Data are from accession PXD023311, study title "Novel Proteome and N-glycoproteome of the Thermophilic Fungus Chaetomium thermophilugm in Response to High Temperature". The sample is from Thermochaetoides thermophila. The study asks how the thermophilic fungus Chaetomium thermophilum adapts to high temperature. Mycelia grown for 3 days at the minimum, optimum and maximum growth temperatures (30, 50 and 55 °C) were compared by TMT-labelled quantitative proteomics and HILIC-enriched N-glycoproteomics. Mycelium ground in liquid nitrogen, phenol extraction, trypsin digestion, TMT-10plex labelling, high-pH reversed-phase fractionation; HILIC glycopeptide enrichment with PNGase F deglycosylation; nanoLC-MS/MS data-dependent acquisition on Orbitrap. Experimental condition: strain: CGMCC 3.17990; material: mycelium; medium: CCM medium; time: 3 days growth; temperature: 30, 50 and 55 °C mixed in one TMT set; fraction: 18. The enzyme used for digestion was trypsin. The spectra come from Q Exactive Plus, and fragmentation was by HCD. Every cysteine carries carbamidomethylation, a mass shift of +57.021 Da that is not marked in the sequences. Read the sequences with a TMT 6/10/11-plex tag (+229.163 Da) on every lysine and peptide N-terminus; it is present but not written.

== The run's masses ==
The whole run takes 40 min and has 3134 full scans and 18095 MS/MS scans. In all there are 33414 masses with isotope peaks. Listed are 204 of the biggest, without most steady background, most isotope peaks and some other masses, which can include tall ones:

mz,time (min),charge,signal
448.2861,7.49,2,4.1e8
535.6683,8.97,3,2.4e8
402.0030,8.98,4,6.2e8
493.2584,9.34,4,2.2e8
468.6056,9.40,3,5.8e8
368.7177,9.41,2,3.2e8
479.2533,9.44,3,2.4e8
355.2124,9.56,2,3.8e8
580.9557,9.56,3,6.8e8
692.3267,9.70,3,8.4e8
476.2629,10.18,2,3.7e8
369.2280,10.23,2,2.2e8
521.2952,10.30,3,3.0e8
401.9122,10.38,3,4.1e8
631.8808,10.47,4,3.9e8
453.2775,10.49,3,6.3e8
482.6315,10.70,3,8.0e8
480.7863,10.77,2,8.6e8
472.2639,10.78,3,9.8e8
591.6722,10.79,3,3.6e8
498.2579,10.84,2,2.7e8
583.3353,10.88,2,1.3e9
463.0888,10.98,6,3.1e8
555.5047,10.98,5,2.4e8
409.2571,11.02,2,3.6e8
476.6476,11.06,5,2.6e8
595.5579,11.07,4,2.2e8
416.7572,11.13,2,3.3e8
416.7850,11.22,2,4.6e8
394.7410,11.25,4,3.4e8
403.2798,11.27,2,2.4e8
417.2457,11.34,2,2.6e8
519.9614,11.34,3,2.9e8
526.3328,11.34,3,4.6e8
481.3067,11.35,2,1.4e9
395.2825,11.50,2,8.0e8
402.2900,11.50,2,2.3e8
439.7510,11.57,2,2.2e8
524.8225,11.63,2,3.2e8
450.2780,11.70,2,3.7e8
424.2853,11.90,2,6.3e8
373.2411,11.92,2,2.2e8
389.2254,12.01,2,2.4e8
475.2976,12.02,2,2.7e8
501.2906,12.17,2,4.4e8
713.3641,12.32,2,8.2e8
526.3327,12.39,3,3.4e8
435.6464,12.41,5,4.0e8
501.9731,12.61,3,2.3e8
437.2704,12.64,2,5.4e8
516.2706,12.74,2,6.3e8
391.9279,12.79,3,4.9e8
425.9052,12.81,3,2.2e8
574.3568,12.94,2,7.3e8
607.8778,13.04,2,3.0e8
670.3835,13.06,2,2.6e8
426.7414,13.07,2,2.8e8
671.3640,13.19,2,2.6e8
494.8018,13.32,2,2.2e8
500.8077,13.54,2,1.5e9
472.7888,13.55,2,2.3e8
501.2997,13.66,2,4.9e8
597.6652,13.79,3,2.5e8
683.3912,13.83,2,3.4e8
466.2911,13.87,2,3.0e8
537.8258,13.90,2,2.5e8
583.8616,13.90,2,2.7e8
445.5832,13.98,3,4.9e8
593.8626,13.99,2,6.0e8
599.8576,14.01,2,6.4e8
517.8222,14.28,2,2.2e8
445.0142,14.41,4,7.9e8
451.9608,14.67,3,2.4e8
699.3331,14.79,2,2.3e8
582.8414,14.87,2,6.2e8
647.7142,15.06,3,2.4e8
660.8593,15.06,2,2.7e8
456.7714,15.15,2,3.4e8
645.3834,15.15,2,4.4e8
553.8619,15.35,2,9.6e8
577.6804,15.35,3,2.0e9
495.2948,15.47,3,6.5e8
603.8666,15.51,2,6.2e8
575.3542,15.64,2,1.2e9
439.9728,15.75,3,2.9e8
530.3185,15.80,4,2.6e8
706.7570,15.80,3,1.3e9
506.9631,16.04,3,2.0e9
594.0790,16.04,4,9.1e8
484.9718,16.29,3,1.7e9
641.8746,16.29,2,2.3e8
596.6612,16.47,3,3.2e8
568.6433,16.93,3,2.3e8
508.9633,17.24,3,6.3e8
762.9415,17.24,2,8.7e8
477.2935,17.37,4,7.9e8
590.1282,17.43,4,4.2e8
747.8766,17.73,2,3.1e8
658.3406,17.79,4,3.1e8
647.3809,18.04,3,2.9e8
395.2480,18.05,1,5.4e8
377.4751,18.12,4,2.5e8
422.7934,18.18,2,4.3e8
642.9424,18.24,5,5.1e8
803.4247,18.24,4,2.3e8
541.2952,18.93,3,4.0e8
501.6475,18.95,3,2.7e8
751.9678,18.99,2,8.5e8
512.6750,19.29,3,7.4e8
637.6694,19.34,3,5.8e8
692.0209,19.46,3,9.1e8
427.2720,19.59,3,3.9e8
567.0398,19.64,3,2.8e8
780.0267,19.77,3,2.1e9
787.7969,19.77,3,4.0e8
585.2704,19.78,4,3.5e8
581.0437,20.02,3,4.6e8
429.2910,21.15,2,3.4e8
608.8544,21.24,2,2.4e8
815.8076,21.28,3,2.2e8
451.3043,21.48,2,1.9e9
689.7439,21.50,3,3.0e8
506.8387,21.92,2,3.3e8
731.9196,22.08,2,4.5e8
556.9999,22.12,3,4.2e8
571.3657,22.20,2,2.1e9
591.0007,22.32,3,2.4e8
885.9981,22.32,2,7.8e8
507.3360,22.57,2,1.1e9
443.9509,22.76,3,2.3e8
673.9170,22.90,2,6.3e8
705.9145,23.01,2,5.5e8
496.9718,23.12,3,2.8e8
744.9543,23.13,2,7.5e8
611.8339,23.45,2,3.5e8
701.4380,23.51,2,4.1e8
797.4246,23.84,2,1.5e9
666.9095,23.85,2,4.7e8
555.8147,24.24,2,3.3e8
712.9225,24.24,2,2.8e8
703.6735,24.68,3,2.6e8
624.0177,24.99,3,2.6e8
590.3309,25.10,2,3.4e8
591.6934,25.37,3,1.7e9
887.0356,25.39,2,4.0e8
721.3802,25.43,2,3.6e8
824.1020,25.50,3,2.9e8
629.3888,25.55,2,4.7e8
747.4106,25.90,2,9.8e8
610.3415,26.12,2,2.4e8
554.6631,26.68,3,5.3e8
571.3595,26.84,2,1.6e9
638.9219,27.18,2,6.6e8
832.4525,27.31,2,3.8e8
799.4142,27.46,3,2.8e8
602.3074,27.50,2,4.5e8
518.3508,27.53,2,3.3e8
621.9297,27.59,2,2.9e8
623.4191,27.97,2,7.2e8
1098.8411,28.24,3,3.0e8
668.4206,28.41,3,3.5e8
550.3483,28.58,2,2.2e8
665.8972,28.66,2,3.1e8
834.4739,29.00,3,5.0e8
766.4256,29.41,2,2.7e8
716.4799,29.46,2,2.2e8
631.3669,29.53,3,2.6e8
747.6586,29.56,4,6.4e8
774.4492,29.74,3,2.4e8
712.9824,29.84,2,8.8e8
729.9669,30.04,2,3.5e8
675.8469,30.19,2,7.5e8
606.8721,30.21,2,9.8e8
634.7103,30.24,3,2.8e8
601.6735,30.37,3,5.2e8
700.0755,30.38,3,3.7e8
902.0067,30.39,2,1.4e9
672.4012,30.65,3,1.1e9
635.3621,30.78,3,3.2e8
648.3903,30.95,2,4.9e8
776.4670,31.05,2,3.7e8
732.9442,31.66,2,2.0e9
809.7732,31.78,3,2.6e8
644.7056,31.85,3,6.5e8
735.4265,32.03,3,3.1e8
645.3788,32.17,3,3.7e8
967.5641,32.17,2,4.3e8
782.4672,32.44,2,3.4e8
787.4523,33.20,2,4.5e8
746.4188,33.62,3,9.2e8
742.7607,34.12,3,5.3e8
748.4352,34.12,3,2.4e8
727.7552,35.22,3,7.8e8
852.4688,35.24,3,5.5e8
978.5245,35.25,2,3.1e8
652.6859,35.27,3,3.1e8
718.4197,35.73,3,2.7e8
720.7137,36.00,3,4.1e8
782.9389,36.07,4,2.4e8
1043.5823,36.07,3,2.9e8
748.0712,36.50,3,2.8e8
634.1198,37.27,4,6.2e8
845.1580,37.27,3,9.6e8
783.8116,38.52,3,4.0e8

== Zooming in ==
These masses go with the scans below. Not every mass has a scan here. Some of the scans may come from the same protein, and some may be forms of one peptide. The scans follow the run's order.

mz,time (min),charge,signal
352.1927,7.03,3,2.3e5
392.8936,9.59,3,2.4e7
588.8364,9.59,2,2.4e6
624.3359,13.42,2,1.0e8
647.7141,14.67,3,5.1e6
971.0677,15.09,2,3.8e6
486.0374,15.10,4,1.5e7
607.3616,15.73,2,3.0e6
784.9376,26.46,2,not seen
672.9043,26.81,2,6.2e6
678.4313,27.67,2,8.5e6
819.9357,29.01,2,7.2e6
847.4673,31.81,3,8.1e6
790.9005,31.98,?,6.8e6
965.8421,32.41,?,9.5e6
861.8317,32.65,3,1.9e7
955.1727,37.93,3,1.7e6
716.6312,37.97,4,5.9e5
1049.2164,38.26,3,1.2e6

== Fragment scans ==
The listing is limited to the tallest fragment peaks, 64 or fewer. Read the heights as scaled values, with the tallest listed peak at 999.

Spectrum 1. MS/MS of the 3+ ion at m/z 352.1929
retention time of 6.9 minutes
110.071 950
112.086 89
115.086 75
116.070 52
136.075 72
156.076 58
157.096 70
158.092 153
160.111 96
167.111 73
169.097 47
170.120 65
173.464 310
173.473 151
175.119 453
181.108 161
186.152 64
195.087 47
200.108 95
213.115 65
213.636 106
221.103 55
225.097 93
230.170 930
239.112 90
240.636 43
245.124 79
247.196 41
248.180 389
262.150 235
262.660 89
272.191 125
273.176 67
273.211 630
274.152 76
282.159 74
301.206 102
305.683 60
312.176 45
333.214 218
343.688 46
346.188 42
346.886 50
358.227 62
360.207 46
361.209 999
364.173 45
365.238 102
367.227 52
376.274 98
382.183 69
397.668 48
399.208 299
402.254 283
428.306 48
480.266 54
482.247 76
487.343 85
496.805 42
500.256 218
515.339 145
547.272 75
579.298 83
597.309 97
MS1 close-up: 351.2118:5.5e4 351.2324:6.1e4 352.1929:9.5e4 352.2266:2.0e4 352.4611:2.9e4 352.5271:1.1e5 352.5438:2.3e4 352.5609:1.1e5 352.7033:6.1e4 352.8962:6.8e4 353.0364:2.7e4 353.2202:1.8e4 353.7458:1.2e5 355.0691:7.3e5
Suggested sequence: MPPTHSR, probability 95%
Source protein: Zinc finger domain-containing protein (CTHT_0071740, G0SFQ6, Chaetomium thermophilum)
Annotated peaks: 110.071 immonium H | 112.086 immonium R-17 | 158.092 y1-17 | 175.119 y1 | 200.108 y3^2 | 221.103 int. TH-18 | 225.097 int. HS | 230.170 cleaved tag | 239.112 int. TH | 245.124 y2-17 | 262.150 y2 | 333.214 a1 | 346.188 precursor-18^3 | 361.209 b1 | 382.183 y3-17 | 399.208 y3 | 482.247 y4-18 | 500.256 y4 | 579.298 y5-18 | 597.309 y5

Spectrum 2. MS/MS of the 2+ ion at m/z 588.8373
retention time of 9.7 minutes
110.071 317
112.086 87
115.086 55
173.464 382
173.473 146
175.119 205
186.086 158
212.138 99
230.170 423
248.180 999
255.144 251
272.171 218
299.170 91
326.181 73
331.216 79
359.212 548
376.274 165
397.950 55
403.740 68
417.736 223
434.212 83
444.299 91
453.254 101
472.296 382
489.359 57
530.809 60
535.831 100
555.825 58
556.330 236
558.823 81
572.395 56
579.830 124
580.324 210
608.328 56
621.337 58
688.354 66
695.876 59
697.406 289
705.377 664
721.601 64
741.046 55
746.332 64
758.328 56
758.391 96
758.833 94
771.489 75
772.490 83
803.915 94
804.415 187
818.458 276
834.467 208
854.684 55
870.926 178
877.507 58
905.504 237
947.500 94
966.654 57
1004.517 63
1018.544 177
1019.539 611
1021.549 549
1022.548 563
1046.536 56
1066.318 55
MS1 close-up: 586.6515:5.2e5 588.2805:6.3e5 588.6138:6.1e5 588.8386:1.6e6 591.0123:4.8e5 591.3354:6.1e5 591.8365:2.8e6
Suggested sequence: EIPGAHAPR, probability 99%
Source protein: UDP-glucose-glycoprotein glucosyltransferase-like protein (CTHT_0048990, G0SB58, Chaetomium thermophilum)
Annotated peaks: 110.071 immonium H | 112.086 immonium R-17 | 175.119 y1 | 230.170 cleaved tag | 255.144 y2-17 | 272.171 y2 | 326.181 y3-17 | 331.216 a1 | 359.212 b1 | 417.736 b6^2 | 434.212 int. PGAHA | 444.299 a2 | 453.254 b7^2 | 472.296 b2 | 579.830 precursor-18^2 | 580.324 precursor-17^2 | 608.328 y6 | 688.354 y7-17 | 697.406 b5 | 705.377 y7 | 818.458 y8 | 834.467 b6 | 877.507 a7 | 905.504 b7

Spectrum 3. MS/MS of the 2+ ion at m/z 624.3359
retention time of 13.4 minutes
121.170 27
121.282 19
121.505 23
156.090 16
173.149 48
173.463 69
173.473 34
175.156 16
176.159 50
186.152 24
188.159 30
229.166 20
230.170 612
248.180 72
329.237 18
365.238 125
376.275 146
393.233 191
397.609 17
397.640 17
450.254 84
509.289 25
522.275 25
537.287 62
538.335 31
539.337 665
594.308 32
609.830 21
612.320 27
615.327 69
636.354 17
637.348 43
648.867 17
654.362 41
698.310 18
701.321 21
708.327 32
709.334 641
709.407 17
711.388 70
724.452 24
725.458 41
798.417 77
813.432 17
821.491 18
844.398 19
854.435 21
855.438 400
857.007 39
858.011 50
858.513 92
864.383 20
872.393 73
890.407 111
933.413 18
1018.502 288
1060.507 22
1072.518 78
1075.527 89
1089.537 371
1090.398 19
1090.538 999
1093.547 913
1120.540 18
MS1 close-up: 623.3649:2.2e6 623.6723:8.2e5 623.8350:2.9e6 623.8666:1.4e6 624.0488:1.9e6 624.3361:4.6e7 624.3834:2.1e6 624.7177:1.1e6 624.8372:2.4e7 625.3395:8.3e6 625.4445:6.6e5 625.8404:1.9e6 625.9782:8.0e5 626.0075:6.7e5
Suggested sequence: YGSGDYK, probability 99%
Source protein: L-arabinitol 4-dehydrogenase (CTHT_0073860, G0SHY8, Chaetomium thermophilum)
Annotated peaks: 230.170 cleaved tag | 365.238 a1 | 376.275 y1 | 393.233 b1 | 450.254 b2 | 509.289 a3 | 537.287 b3 | 539.337 y2 | 594.308 b4 | 615.327 precursor-18^2 | 636.354 y3-18 | 654.362 y3 | 709.334 b5 | 711.388 y4 | 798.417 y5 | 844.398 a6 | 855.438 y6 | 872.393 b6

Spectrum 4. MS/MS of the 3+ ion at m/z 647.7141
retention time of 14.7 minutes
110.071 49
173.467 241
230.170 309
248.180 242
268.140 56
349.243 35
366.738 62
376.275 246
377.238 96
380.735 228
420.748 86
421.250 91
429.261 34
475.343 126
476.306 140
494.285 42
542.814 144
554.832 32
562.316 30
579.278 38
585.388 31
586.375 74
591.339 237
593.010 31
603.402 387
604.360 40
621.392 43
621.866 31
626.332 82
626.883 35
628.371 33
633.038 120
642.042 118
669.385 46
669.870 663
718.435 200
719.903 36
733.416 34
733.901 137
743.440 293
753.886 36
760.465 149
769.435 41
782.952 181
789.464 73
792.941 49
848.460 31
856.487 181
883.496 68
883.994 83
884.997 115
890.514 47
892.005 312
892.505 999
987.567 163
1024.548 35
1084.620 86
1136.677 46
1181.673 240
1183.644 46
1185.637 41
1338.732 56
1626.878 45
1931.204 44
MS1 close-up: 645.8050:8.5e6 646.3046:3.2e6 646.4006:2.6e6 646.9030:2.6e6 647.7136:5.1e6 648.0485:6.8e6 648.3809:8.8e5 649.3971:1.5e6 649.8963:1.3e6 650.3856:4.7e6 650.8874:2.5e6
Suggested sequence: FVQRPPPTADQVK, probability 99%
Source protein: Aspartate-semialdehyde dehydrogenase (CTHT_0014710, G0S1T1, Chaetomium thermophilum)
Annotated peaks: 230.170 cleaved tag | 349.243 a1 | 376.275 y1 | 377.238 b1 | 380.735 b4^2 | 420.748 b5-17^2 | 421.250 b5-17^2 13C | 429.261 b5^2 | 475.343 y2 | 476.306 b2 | 494.285 y7^2 | 542.814 y8^2 | 579.278 int. PPPTAD | 585.388 y3-18 | 586.375 y3-17 | 591.339 y9^2 | 603.402 y3 | 604.360 b3 | 642.042 precursor-17^3 | 669.385 y10^2 | 669.870 b10^2 | 718.435 y4 | 733.416 y11^2 | 733.901 b11^2 | 743.440 b4-17 | 760.465 b4 | 782.952 y12^2 | 789.464 y5 | 890.514 y6 | 987.567 y7 | 1084.620 y8 | 1181.673 y9 | 1338.732 b10

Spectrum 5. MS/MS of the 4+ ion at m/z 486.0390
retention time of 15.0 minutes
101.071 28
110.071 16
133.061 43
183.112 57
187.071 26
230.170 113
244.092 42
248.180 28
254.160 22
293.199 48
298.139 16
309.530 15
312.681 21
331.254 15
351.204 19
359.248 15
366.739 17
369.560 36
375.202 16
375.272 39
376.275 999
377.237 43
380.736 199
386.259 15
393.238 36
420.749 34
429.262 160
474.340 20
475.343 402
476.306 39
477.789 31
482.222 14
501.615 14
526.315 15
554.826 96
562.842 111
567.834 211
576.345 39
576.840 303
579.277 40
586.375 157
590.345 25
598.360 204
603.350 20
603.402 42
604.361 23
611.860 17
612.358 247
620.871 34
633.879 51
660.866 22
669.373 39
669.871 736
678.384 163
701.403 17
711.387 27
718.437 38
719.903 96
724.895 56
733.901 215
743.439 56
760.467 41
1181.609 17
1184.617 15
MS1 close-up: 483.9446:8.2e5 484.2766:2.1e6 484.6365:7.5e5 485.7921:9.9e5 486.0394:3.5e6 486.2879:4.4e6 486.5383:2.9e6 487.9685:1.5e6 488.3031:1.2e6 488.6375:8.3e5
The same neutral mass as scan 4, at another charge and at about the same time. The peaks in common include scan 4's b4, b4^2, b5^2, b10^2, b11^2, y1, y2 and y3.
Suggested sequence: FVQRPPPTADQVK, probability 99%
Source protein: Aspartate-semialdehyde dehydrogenase (CTHT_0014710, G0S1T1, Chaetomium thermophilum)
Annotated peaks: 101.071 immonium Q | 187.071 int. AD | 230.170 cleaved tag | 244.092 int. DQ | 254.160 int. RP | 351.204 y4-17^2 | 359.248 y1-17 | 376.275 y1 | 377.237 b1 | 380.736 b4^2 | 420.749 b5-17^2 | 429.262 b5^2 | 475.343 y2 | 476.306 b2 | 477.789 b6^2 | 482.222 int. PPTAD | 526.315 b7^2 | 567.834 b8-18^2 | 576.840 b8^2 | 579.277 int. PPPTAD | 586.375 y3-17 | 603.350 b9-18^2 | 603.402 y3 | 604.361 b3 | 612.358 b9^2 | 660.866 b10-18^2 | 669.871 b10^2 | 701.403 y4-17 | 724.895 b11-18^2 | 733.901 b11^2 | 743.439 b4-17 | 760.467 b4

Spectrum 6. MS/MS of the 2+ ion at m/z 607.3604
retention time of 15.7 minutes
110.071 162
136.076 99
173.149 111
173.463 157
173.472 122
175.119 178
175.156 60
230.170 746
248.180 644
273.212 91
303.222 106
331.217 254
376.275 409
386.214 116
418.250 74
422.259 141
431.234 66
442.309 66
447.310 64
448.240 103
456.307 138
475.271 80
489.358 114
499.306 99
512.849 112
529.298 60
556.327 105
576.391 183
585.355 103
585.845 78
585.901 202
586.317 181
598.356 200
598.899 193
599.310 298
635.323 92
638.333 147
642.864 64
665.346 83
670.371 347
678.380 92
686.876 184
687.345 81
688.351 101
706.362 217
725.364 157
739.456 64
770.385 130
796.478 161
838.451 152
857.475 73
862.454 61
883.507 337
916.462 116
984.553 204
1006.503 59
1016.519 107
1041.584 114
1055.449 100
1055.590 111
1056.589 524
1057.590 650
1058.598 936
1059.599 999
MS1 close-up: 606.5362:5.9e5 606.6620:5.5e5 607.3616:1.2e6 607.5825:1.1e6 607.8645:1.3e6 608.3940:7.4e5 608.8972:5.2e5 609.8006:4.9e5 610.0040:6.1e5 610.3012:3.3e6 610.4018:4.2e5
Suggested sequence: TSGYSLK, probability 99%
Source protein: AAA+ ATPase domain-containing protein (CTHT_0004010, G0RZS4, Chaetomium thermophilum)
Annotated peaks: 136.076 immonium Y | 230.170 cleaved tag | 303.222 a1 | 331.217 b1 | 376.275 y1 | 418.250 b2 | 475.271 b3 | 489.358 y2 | 576.391 y3 | 598.356 precursor-18^2 | 638.333 b4 | 725.364 b5 | 739.456 y4 | 796.478 y5 | 838.451 b6 | 883.507 y6

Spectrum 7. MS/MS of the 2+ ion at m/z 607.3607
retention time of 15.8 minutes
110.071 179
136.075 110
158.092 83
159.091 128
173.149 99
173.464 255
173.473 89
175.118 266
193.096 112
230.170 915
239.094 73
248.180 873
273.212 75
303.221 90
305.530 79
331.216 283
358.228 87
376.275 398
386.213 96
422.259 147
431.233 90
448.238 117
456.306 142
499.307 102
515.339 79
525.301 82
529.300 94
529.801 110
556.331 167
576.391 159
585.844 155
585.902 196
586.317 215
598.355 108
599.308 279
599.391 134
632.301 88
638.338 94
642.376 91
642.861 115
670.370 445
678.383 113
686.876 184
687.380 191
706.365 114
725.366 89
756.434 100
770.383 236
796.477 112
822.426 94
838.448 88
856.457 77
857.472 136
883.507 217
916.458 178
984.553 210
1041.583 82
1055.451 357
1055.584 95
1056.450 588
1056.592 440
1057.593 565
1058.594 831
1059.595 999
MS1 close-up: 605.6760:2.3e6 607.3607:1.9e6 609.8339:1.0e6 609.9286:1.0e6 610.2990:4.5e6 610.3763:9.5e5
Same precursor as scan 6 and at about the same time. The peaks in common include that scan's b1, b4, b5, b6, y1, y3, y5 and y6.
Suggested sequence: TSGYSLK, probability 90%
Source protein: AAA+ ATPase domain-containing protein (CTHT_0004010, G0RZS4, Chaetomium thermophilum)
Annotated peaks: 136.075 immonium Y | 230.170 cleaved tag | 303.221 a1 | 331.216 b1 | 376.275 y1 | 576.391 y3 | 598.355 precursor-18^2 | 638.338 b4 | 725.366 b5 | 796.477 y5 | 838.448 b6 | 883.507 y6

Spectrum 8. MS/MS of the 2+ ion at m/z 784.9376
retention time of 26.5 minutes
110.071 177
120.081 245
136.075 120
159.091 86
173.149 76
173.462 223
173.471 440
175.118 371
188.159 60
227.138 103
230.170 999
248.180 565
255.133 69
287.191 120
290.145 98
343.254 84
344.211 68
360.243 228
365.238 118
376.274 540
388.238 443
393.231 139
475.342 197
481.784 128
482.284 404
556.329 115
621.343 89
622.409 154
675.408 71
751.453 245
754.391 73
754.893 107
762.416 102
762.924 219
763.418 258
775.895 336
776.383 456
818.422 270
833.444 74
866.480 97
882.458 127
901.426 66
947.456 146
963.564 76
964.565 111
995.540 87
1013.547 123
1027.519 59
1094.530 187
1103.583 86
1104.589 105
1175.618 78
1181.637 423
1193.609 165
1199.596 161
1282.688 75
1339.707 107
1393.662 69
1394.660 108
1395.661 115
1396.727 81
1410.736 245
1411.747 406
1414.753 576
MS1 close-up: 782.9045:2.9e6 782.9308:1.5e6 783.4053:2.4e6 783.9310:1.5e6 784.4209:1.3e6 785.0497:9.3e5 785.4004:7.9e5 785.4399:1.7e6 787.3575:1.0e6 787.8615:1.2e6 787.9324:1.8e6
Suggested sequence: GTPAFDEFVK, probability 99%
Source protein: Pyridoxamine 5'-phosphate oxidase N-terminal domain-containing protein (CTHT_0039710, G0S4C7, Chaetomium thermophilum)
Annotated peaks: 120.081 immonium F | 230.170 cleaved tag | 287.191 b1 | 360.243 a2 | 376.274 y1 | 388.238 b2 | 475.342 y2 | 556.329 b4 | 622.409 y3 | 751.453 y4 | 818.422 b6 | 866.480 y5 | 947.456 b7 | 995.540 y6-18 | 1013.547 y6 | 1094.530 b8 | 1181.637 y8 | 1193.609 b9 | 1282.688 y9

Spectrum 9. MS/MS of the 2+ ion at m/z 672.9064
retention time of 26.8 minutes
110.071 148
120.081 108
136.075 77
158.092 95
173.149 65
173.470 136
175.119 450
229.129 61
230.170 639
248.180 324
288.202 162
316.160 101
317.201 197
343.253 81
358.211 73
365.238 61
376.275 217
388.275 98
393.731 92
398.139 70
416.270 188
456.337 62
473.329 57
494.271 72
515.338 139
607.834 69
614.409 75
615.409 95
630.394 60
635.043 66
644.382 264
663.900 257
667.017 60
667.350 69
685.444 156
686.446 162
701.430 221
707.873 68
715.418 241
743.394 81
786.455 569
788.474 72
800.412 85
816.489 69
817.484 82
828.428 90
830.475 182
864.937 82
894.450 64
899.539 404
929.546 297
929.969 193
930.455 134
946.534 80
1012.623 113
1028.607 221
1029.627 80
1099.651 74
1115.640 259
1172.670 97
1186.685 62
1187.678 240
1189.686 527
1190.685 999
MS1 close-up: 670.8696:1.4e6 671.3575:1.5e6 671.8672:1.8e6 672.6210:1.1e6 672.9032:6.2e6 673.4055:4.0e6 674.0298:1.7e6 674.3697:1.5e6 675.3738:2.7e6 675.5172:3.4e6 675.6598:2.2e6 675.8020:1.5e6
Suggested sequence: SVVEAALLSAR, probability 99%
Source protein: rRNA methyltransferase 1, mitochondrial (CTHT_0051720, G0SDG7, Chaetomium thermophilum)
Annotated peaks: 158.092 y1-17 | 175.119 y1 | 229.129 y2-17 | 230.170 cleaved tag | 316.160 y3-17 | 317.201 b1 | 388.275 a2 | 416.270 b2 | 515.338 b3 | 630.394 y6 | 644.382 b4 | 663.900 precursor-18^2 | 701.430 y7 | 715.418 b5 | 786.455 b6 | 830.475 y8 | 899.539 b7 | 929.546 y9 | 1012.623 b8 | 1028.607 y10 | 1099.651 b9

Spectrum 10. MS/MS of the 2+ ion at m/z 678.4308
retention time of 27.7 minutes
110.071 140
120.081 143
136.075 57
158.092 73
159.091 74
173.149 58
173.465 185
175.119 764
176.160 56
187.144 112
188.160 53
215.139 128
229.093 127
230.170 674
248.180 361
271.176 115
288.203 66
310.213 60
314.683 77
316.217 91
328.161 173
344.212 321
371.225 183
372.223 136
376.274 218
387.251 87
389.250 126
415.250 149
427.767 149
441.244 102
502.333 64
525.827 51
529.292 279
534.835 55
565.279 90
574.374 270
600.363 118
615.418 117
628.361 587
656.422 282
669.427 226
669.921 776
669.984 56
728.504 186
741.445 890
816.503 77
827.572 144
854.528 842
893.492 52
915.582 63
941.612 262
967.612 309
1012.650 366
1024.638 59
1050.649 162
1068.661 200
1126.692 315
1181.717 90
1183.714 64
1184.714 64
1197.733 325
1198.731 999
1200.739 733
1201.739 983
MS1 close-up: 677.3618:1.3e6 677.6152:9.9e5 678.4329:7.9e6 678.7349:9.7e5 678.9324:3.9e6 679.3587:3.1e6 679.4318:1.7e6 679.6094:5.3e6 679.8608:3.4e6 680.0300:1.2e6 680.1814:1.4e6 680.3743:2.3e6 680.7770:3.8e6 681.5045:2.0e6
Suggested sequence: NANVLLITIR, probability 99%
Source protein: Ubiquitin-like 1-activating enzyme E1A (CTHT_0025850, G0S685, Chaetomium thermophilum)
Annotated peaks: 158.092 y1-17 | 175.119 y1 | 187.144 int. IT-28 | 215.139 int. IT | 230.170 cleaved tag | 271.176 y2-17 | 288.203 y2 | 316.217 a1 | 344.212 b1 | 372.223 y3-17 | 387.251 a2 | 389.250 y3 | 415.250 b2 | 502.333 y4 | 529.292 b3 | 600.363 a4 | 615.418 y5 | 628.361 b4 | 669.427 precursor-18^2 | 669.921 precursor-17^2 | 728.504 y6 | 741.445 b5 | 827.572 y7 | 854.528 b6 | 941.612 y8 | 967.612 b7 | 1012.650 y9 | 1050.649 b8-18 | 1068.661 b8

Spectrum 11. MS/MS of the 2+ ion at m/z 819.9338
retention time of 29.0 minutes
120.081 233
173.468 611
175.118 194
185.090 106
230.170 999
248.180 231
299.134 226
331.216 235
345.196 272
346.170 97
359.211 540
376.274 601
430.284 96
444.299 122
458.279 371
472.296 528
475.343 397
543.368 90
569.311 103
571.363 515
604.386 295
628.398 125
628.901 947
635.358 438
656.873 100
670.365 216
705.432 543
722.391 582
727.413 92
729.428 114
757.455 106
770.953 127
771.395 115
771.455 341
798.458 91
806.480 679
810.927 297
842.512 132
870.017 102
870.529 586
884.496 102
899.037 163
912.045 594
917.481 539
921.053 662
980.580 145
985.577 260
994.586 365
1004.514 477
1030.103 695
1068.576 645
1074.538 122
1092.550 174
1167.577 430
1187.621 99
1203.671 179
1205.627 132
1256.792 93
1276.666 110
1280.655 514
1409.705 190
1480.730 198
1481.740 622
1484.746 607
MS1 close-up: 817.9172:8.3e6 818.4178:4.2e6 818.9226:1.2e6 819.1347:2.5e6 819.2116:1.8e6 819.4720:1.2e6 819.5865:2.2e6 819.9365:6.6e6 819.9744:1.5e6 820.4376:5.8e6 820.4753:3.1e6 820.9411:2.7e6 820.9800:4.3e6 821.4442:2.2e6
Suggested sequence: ELYSPWSLATSR, probability 99%
Source protein: Ubiquitin-like 1-activating enzyme E1A (CTHT_0025850, G0S685, Chaetomium thermophilum)
Annotated peaks: 175.118 y1 | 230.170 cleaved tag | 331.216 a1 | 346.170 y3-17 | 359.211 b1 | 444.299 a2 | 472.296 b2 | 635.358 b3 | 722.391 b4 | 810.927 precursor-18^2 | 917.481 y8 | 1004.514 y9 | 1074.538 b7-18 | 1092.550 b7 | 1167.577 y10 | 1187.621 b8-18 | 1205.627 b8 | 1276.666 b9 | 1280.655 y11

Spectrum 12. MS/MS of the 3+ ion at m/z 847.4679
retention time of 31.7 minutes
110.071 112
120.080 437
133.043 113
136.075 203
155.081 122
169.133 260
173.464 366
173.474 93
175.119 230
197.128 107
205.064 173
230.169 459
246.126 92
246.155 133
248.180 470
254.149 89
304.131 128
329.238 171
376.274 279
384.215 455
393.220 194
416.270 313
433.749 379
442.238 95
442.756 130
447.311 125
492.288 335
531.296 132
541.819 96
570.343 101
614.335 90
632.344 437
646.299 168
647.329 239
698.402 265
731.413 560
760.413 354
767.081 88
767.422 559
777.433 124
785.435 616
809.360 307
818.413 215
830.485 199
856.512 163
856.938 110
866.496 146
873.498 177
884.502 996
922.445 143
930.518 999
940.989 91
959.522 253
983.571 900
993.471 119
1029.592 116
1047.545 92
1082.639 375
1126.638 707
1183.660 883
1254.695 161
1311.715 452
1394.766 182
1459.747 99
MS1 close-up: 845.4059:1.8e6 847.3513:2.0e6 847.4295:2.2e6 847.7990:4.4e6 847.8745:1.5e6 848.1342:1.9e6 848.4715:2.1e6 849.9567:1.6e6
Suggested sequence: VSPGQSVVVM[Oxidation]GAGPVGLLCAAVAR, probability 99%
Source protein: L-arabinitol 4-dehydrogenase (CTHT_0073860, G0SHY8, Chaetomium thermophilum)
Annotated peaks: 133.043 immonium C(cam) | 155.081 int. PG | 169.133 int. PV-28 | 175.119 y1 | 197.128 int. PV | 205.064 int. M[Oxidation]G | 230.169 cleaved tag | 246.155 y2 | 254.149 int. GPV | 304.131 int. VM[Oxidation]G | 329.238 b1 | 416.270 b2 | 570.343 b4 | 647.329 y6 | 698.402 b5 | 760.413 y7 | 767.422 b6-18 | 785.435 b6 | 856.512 a7 | 866.496 b7-18 | 873.498 y8 | 884.502 b7 | 930.518 y9 | 983.571 b8 | 1029.592 y10 | 1082.639 b9 | 1126.638 y11 | 1183.660 y12 | 1254.695 y13 | 1311.715 y14

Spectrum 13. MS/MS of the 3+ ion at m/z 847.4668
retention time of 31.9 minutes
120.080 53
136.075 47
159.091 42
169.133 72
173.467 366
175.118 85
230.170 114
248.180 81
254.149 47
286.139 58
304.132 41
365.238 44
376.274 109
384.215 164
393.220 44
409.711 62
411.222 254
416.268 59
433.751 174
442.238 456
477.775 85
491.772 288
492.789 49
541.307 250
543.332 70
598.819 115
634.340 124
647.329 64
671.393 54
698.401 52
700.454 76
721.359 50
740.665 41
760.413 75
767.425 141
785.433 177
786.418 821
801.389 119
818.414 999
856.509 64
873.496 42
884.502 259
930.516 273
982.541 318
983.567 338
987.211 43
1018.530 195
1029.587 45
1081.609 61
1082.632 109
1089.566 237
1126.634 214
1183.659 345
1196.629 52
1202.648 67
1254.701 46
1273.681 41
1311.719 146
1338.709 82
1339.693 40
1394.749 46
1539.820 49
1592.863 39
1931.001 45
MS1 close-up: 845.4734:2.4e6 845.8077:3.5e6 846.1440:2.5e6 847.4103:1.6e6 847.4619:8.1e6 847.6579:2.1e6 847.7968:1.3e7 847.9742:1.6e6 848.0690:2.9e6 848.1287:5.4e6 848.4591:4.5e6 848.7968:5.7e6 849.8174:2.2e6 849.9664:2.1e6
Same precursor as scan 12 and at about the same time. The peaks in common include scan 12's y7, y8, y9, y10, y11, y12, y13 and y14.
Suggested sequence: VSPGQSVVVM[Oxidation]GAGPVGLLCAAVAR, probability 99%
Source protein: L-arabinitol 4-dehydrogenase (CTHT_0073860, G0SHY8, Chaetomium thermophilum)
Annotated peaks: 175.118 y1 | 230.170 cleaved tag | 254.149 int. GPV | 304.132 int. VM[Oxidation]G | 416.268 b2 | 647.329 y6 | 698.401 b5 | 721.359 y15-17^2 | 760.413 y7 | 767.425 b6-18 | 785.433 b6 | 856.509 a7 | 873.496 y8 | 884.502 b7 | 930.516 y9 | 983.567 b8 | 1029.587 y10 | 1082.632 b9 | 1126.634 y11 | 1183.659 y12 | 1254.701 y13 | 1311.719 y14 | 1394.749 y15-64 | 1592.863 b15-18
Probable second peptide in the scan: EIAAGDPVVDAAIASIPPSAYQR [z=3] - 543.332 b3 | 671.393 b5 | 786.418 b6 | 818.414 y7 | 982.541 b8 | 1018.530 y9 | 1081.609 b9 | 1089.566 y10 | 1196.629 b10 | 1202.648 y11 | 1273.681 y12 | 1338.709 b12

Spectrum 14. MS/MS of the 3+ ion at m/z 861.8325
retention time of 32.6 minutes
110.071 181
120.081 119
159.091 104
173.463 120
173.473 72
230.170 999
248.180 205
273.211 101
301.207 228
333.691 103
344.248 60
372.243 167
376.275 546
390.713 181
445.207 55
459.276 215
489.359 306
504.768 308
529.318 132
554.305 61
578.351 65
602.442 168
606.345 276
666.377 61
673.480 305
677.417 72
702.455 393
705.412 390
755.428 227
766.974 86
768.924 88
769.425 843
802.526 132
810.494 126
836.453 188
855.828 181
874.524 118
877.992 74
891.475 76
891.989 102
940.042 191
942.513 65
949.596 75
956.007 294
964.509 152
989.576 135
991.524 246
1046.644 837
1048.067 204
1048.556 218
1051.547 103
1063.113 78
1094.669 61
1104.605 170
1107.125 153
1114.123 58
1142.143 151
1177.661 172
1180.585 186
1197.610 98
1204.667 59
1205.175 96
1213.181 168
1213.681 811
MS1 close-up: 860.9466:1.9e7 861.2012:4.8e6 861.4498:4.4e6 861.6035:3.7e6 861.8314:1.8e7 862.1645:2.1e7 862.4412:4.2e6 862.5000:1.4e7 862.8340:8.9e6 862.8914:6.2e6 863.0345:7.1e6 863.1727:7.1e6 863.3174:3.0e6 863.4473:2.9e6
Suggested sequence: AASFVMQSEKPFEALLK, probability 99%
Source protein: UDP-glucose-glycoprotein glucosyltransferase-like protein (CTHT_0048990, G0SB58, Chaetomium thermophilum)
Annotated peaks: 120.081 immonium F | 230.170 cleaved tag | 273.211 a1 | 301.207 b1 | 344.248 a2 | 372.243 b2 | 376.275 y1 | 445.207 int. PFEA | 459.276 b3 | 489.359 y2 | 578.351 a4 | 602.442 y3 | 606.345 b4 | 673.480 y4 | 677.417 a5 | 702.455 y8^2 | 705.412 b5 | 766.974 y9^2 | 769.425 b10^2 | 802.526 y5 | 810.494 y10^2 | 836.453 b6 | 855.828 precursor-18^3 | 874.524 y11^2 | 940.042 y12^2 | 949.596 y6 | 956.007 b13^2 | 964.509 b7 | 989.576 y13^2 | 991.524 b14^2 | 1046.644 y7 | 1048.067 b15^2 | 1051.547 b8 | 1063.113 y14^2 | 1104.605 b16^2 | 1142.143 y16^2 | 1180.585 b9

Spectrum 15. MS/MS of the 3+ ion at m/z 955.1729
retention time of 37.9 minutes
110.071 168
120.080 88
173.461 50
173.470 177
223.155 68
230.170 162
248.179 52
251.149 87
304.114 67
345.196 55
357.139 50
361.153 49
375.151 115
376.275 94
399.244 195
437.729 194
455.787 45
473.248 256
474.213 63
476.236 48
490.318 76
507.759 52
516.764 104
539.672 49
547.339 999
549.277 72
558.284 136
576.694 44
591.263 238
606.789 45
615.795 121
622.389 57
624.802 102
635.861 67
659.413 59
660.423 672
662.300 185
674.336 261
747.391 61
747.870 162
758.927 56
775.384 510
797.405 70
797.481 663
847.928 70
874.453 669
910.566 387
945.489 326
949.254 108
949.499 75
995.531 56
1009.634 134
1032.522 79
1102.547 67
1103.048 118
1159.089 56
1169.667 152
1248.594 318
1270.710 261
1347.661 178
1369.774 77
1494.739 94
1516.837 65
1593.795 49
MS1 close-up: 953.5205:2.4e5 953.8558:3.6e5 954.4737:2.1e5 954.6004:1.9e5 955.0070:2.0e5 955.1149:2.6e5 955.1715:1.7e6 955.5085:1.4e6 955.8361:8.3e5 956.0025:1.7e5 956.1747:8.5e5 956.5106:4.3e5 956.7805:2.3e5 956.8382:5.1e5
Suggested sequence: DMDALVASTDVFVTCVLHIGNK, probability 99%
Source protein: Putative cap-binding protein (CTHT_0061970, G0SE05, Chaetomium thermophilum)
Annotated peaks: 110.071 immonium H | 120.080 immonium F | 223.155 int. LH-28 | 230.170 cleaved tag | 251.149 int. LH | 304.114 int. STD | 345.196 b1 | 361.153 int. VTC | 375.151 int. ASTD | 376.275 y1 | 399.244 y5^2 | 455.787 y6^2 | 476.236 b2 | 490.318 y2 | 547.339 y3 | 591.263 b3 | 635.861 y9^2 | 660.423 y4 | 662.300 b4 | 747.391 a5 | 758.927 y11^2 | 775.384 b5 | 797.481 y5 | 874.453 b6 | 910.566 y6 | 945.489 b7 | 949.499 precursor-17^3 | 995.531 y16^2 | 1009.634 y7 | 1032.522 b8 | 1102.547 b18^2 | 1103.048 b18^2 13C | 1159.089 b19^2 | 1169.667 y8 | 1248.594 b10 | 1270.710 y9 | 1347.661 b11 | 1369.774 y10 | 1494.739 b12 | 1516.837 y11 | 1593.795 b13

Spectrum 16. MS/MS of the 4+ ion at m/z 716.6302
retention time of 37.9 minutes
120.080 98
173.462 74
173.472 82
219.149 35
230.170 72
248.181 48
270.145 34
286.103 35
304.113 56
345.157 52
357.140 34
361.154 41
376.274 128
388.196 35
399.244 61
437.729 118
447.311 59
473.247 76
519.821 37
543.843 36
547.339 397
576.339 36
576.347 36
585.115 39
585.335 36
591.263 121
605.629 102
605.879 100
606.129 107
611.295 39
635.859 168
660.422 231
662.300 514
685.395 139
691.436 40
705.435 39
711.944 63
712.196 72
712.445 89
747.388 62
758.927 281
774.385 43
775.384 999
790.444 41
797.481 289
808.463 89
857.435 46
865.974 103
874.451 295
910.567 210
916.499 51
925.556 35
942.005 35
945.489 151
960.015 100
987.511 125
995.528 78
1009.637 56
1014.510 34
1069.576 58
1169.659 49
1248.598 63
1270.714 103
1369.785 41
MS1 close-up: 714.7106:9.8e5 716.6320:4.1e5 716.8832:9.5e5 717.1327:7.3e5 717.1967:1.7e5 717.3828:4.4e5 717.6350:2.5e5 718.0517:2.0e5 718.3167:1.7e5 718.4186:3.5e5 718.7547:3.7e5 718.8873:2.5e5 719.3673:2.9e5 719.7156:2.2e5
The same neutral mass as scan 15, in a different charge state and at about the same time. Recurring here: that scan's y6, y7, y8, y9, y9^2, y10, y11^2 and y16^2.
Suggested sequence: DMDALVASTDVFVTCVLHIGNK, probability 99%
Source protein: Putative cap-binding protein (CTHT_0061970, G0SE05, Chaetomium thermophilum)
Annotated peaks: 120.080 immonium F | 230.170 cleaved tag | 286.103 int. STD-18 | 304.113 int. STD | 361.154 int. VTC | 376.274 y1 | 399.244 y5^2 | 547.339 y3 | 585.335 y8^2 | 591.263 b3 | 635.859 y9^2 | 660.422 y4 | 662.300 b4 | 685.395 y10^2 | 747.388 a5 | 758.927 y11^2 | 775.384 b5 | 797.481 y5 | 808.463 y12^2 | 865.974 y13^2 | 874.451 b6 | 910.567 y6 | 916.499 y14^2 | 945.489 b7 | 960.015 y15^2 | 995.528 y16^2 | 1009.637 y7 | 1014.510 b8-18 | 1169.659 y8 | 1248.598 b10 | 1270.714 y9 | 1369.785 y10

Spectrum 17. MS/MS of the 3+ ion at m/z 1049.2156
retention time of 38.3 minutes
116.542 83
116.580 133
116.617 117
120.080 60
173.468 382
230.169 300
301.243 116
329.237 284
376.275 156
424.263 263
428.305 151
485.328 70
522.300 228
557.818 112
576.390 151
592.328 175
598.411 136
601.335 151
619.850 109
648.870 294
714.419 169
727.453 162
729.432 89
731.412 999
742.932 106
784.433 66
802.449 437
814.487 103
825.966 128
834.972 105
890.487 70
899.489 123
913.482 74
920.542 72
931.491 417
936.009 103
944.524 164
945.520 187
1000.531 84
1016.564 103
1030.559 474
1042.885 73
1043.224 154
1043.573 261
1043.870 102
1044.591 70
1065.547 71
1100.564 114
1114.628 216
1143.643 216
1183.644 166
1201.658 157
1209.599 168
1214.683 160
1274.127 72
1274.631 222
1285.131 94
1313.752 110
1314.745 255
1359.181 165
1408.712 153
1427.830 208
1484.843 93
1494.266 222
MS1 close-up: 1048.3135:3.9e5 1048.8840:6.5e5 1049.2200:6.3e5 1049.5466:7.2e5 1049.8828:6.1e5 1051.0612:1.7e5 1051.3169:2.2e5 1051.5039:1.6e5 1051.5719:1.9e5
Suggested sequence: VVGLESMAEEFGVTVEYLDRDLSK with an M+1 precursor, probability 90%
Source protein: 26S proteasome regulatory subunit-like protein (CTHT_0044010, G0S8Z7, Chaetomium thermophilum)
Annotated peaks: 120.080 immonium F | 230.169 cleaved tag | 301.243 a1 | 329.237 b1 | 376.275 y1 | 424.263 y5^2 | 428.305 b2 | 485.328 b3 | 576.390 y3 | 598.411 b4 | 619.850 y8^2 | 727.453 b5 | 784.433 y11^2 | 814.487 b6 | 936.009 y14^2 | 944.524 y6-18 | 945.520 b7 | 1000.531 y15^2 | 1016.564 b8 | 1042.885 precursor-18^3 | 1043.224 precursor-17^3 | 1100.564 y17^2 | 1209.599 y19^2 | 1274.127 y20^2 | 1274.631 b10 | 1285.131 b21^2 | 1359.181 y22^2 | 1408.712 y23^2

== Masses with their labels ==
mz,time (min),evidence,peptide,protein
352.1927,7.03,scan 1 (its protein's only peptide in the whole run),MPPTHSR,Zinc finger domain-containing protein (G0SFQ6) (rests on one peptide)
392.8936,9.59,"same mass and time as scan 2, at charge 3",EIPGAHAPR,UDP-glucose-glycoprotein glucosyltransferase-like protein (G0SB58)
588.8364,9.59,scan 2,EIPGAHAPR,UDP-glucose-glycoprotein glucosyltransferase-like protein (G0SB58)
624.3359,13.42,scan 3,YGSGDYK,L-arabinitol 4-dehydrogenase (G0SHY8)
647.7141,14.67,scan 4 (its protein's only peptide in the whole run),FVQRPPPTADQVK,Aspartate-semialdehyde dehydrogenase (G0S1T1) (rests on one peptide)
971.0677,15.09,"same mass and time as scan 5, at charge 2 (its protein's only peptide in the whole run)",FVQRPPPTADQVK,Aspartate-semialdehyde dehydrogenase (G0S1T1) (rests on one peptide)
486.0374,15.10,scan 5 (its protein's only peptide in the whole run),FVQRPPPTADQVK,Aspartate-semialdehyde dehydrogenase (G0S1T1) (rests on one peptide)
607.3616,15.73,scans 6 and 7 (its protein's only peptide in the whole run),TSGYSLK,AAA+ ATPase domain-containing protein (G0RZS4) (rests on one peptide)
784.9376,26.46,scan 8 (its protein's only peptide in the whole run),GTPAFDEFVK,Pyridoxamine 5'-phosphate oxidase N-terminal domain-containing protein (G0S4C7) (rests on one peptide)
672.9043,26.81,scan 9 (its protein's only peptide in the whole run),SVVEAALLSAR,"rRNA methyltransferase 1, mitochondrial (G0SDG7) (rests on one peptide)"
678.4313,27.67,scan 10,NANVLLITIR,Ubiquitin-like 1-activating enzyme E1A (G0S685)
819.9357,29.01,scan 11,ELYSPWSLATSR,Ubiquitin-like 1-activating enzyme E1A (G0S685)
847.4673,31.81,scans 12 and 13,VSPGQSVVVM[Oxidation]GAGPVGLLCAAVAR,L-arabinitol 4-dehydrogenase (G0SHY8)
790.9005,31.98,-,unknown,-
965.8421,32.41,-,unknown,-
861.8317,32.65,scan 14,AASFVMQSEKPFEALLK,UDP-glucose-glycoprotein glucosyltransferase-like protein (G0SB58)
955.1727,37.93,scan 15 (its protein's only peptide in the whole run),DMDALVASTDVFVTCVLHIGNK,Putative cap-binding protein (G0SE05) (rests on one peptide)
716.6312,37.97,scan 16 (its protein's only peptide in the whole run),DMDALVASTDVFVTCVLHIGNK,Putative cap-binding protein (G0SE05) (rests on one peptide)
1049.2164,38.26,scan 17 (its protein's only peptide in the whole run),VVGLESMAEEFGVTVEYLDRDLSK with an M+1 precursor,26S proteasome regulatory subunit-like protein (G0S8Z7) (rests on one peptide)

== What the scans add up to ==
- Scans 2 and 14: 2 peptides of UDP-glucose-glycoprotein glucosyltransferase-like protein (CTHT_0048990, G0SB58, Chaetomium thermophilum). These scans cover residues 297-313 and 1047-1055 of its 1509 residues.
- Scans 3, 12 and 13: 2 peptides of L-arabinitol 4-dehydrogenase (CTHT_0073860, G0SHY8, Chaetomium thermophilum). These scans cover residues 169-192 and 301-307 of its 383 residues.
- Scans 10 and 11: 2 peptides of Ubiquitin-like 1-activating enzyme E1A (CTHT_0025850, G0S685, Chaetomium thermophilum). These scans cover residues 41-50 and 223-234 of its 385 residues.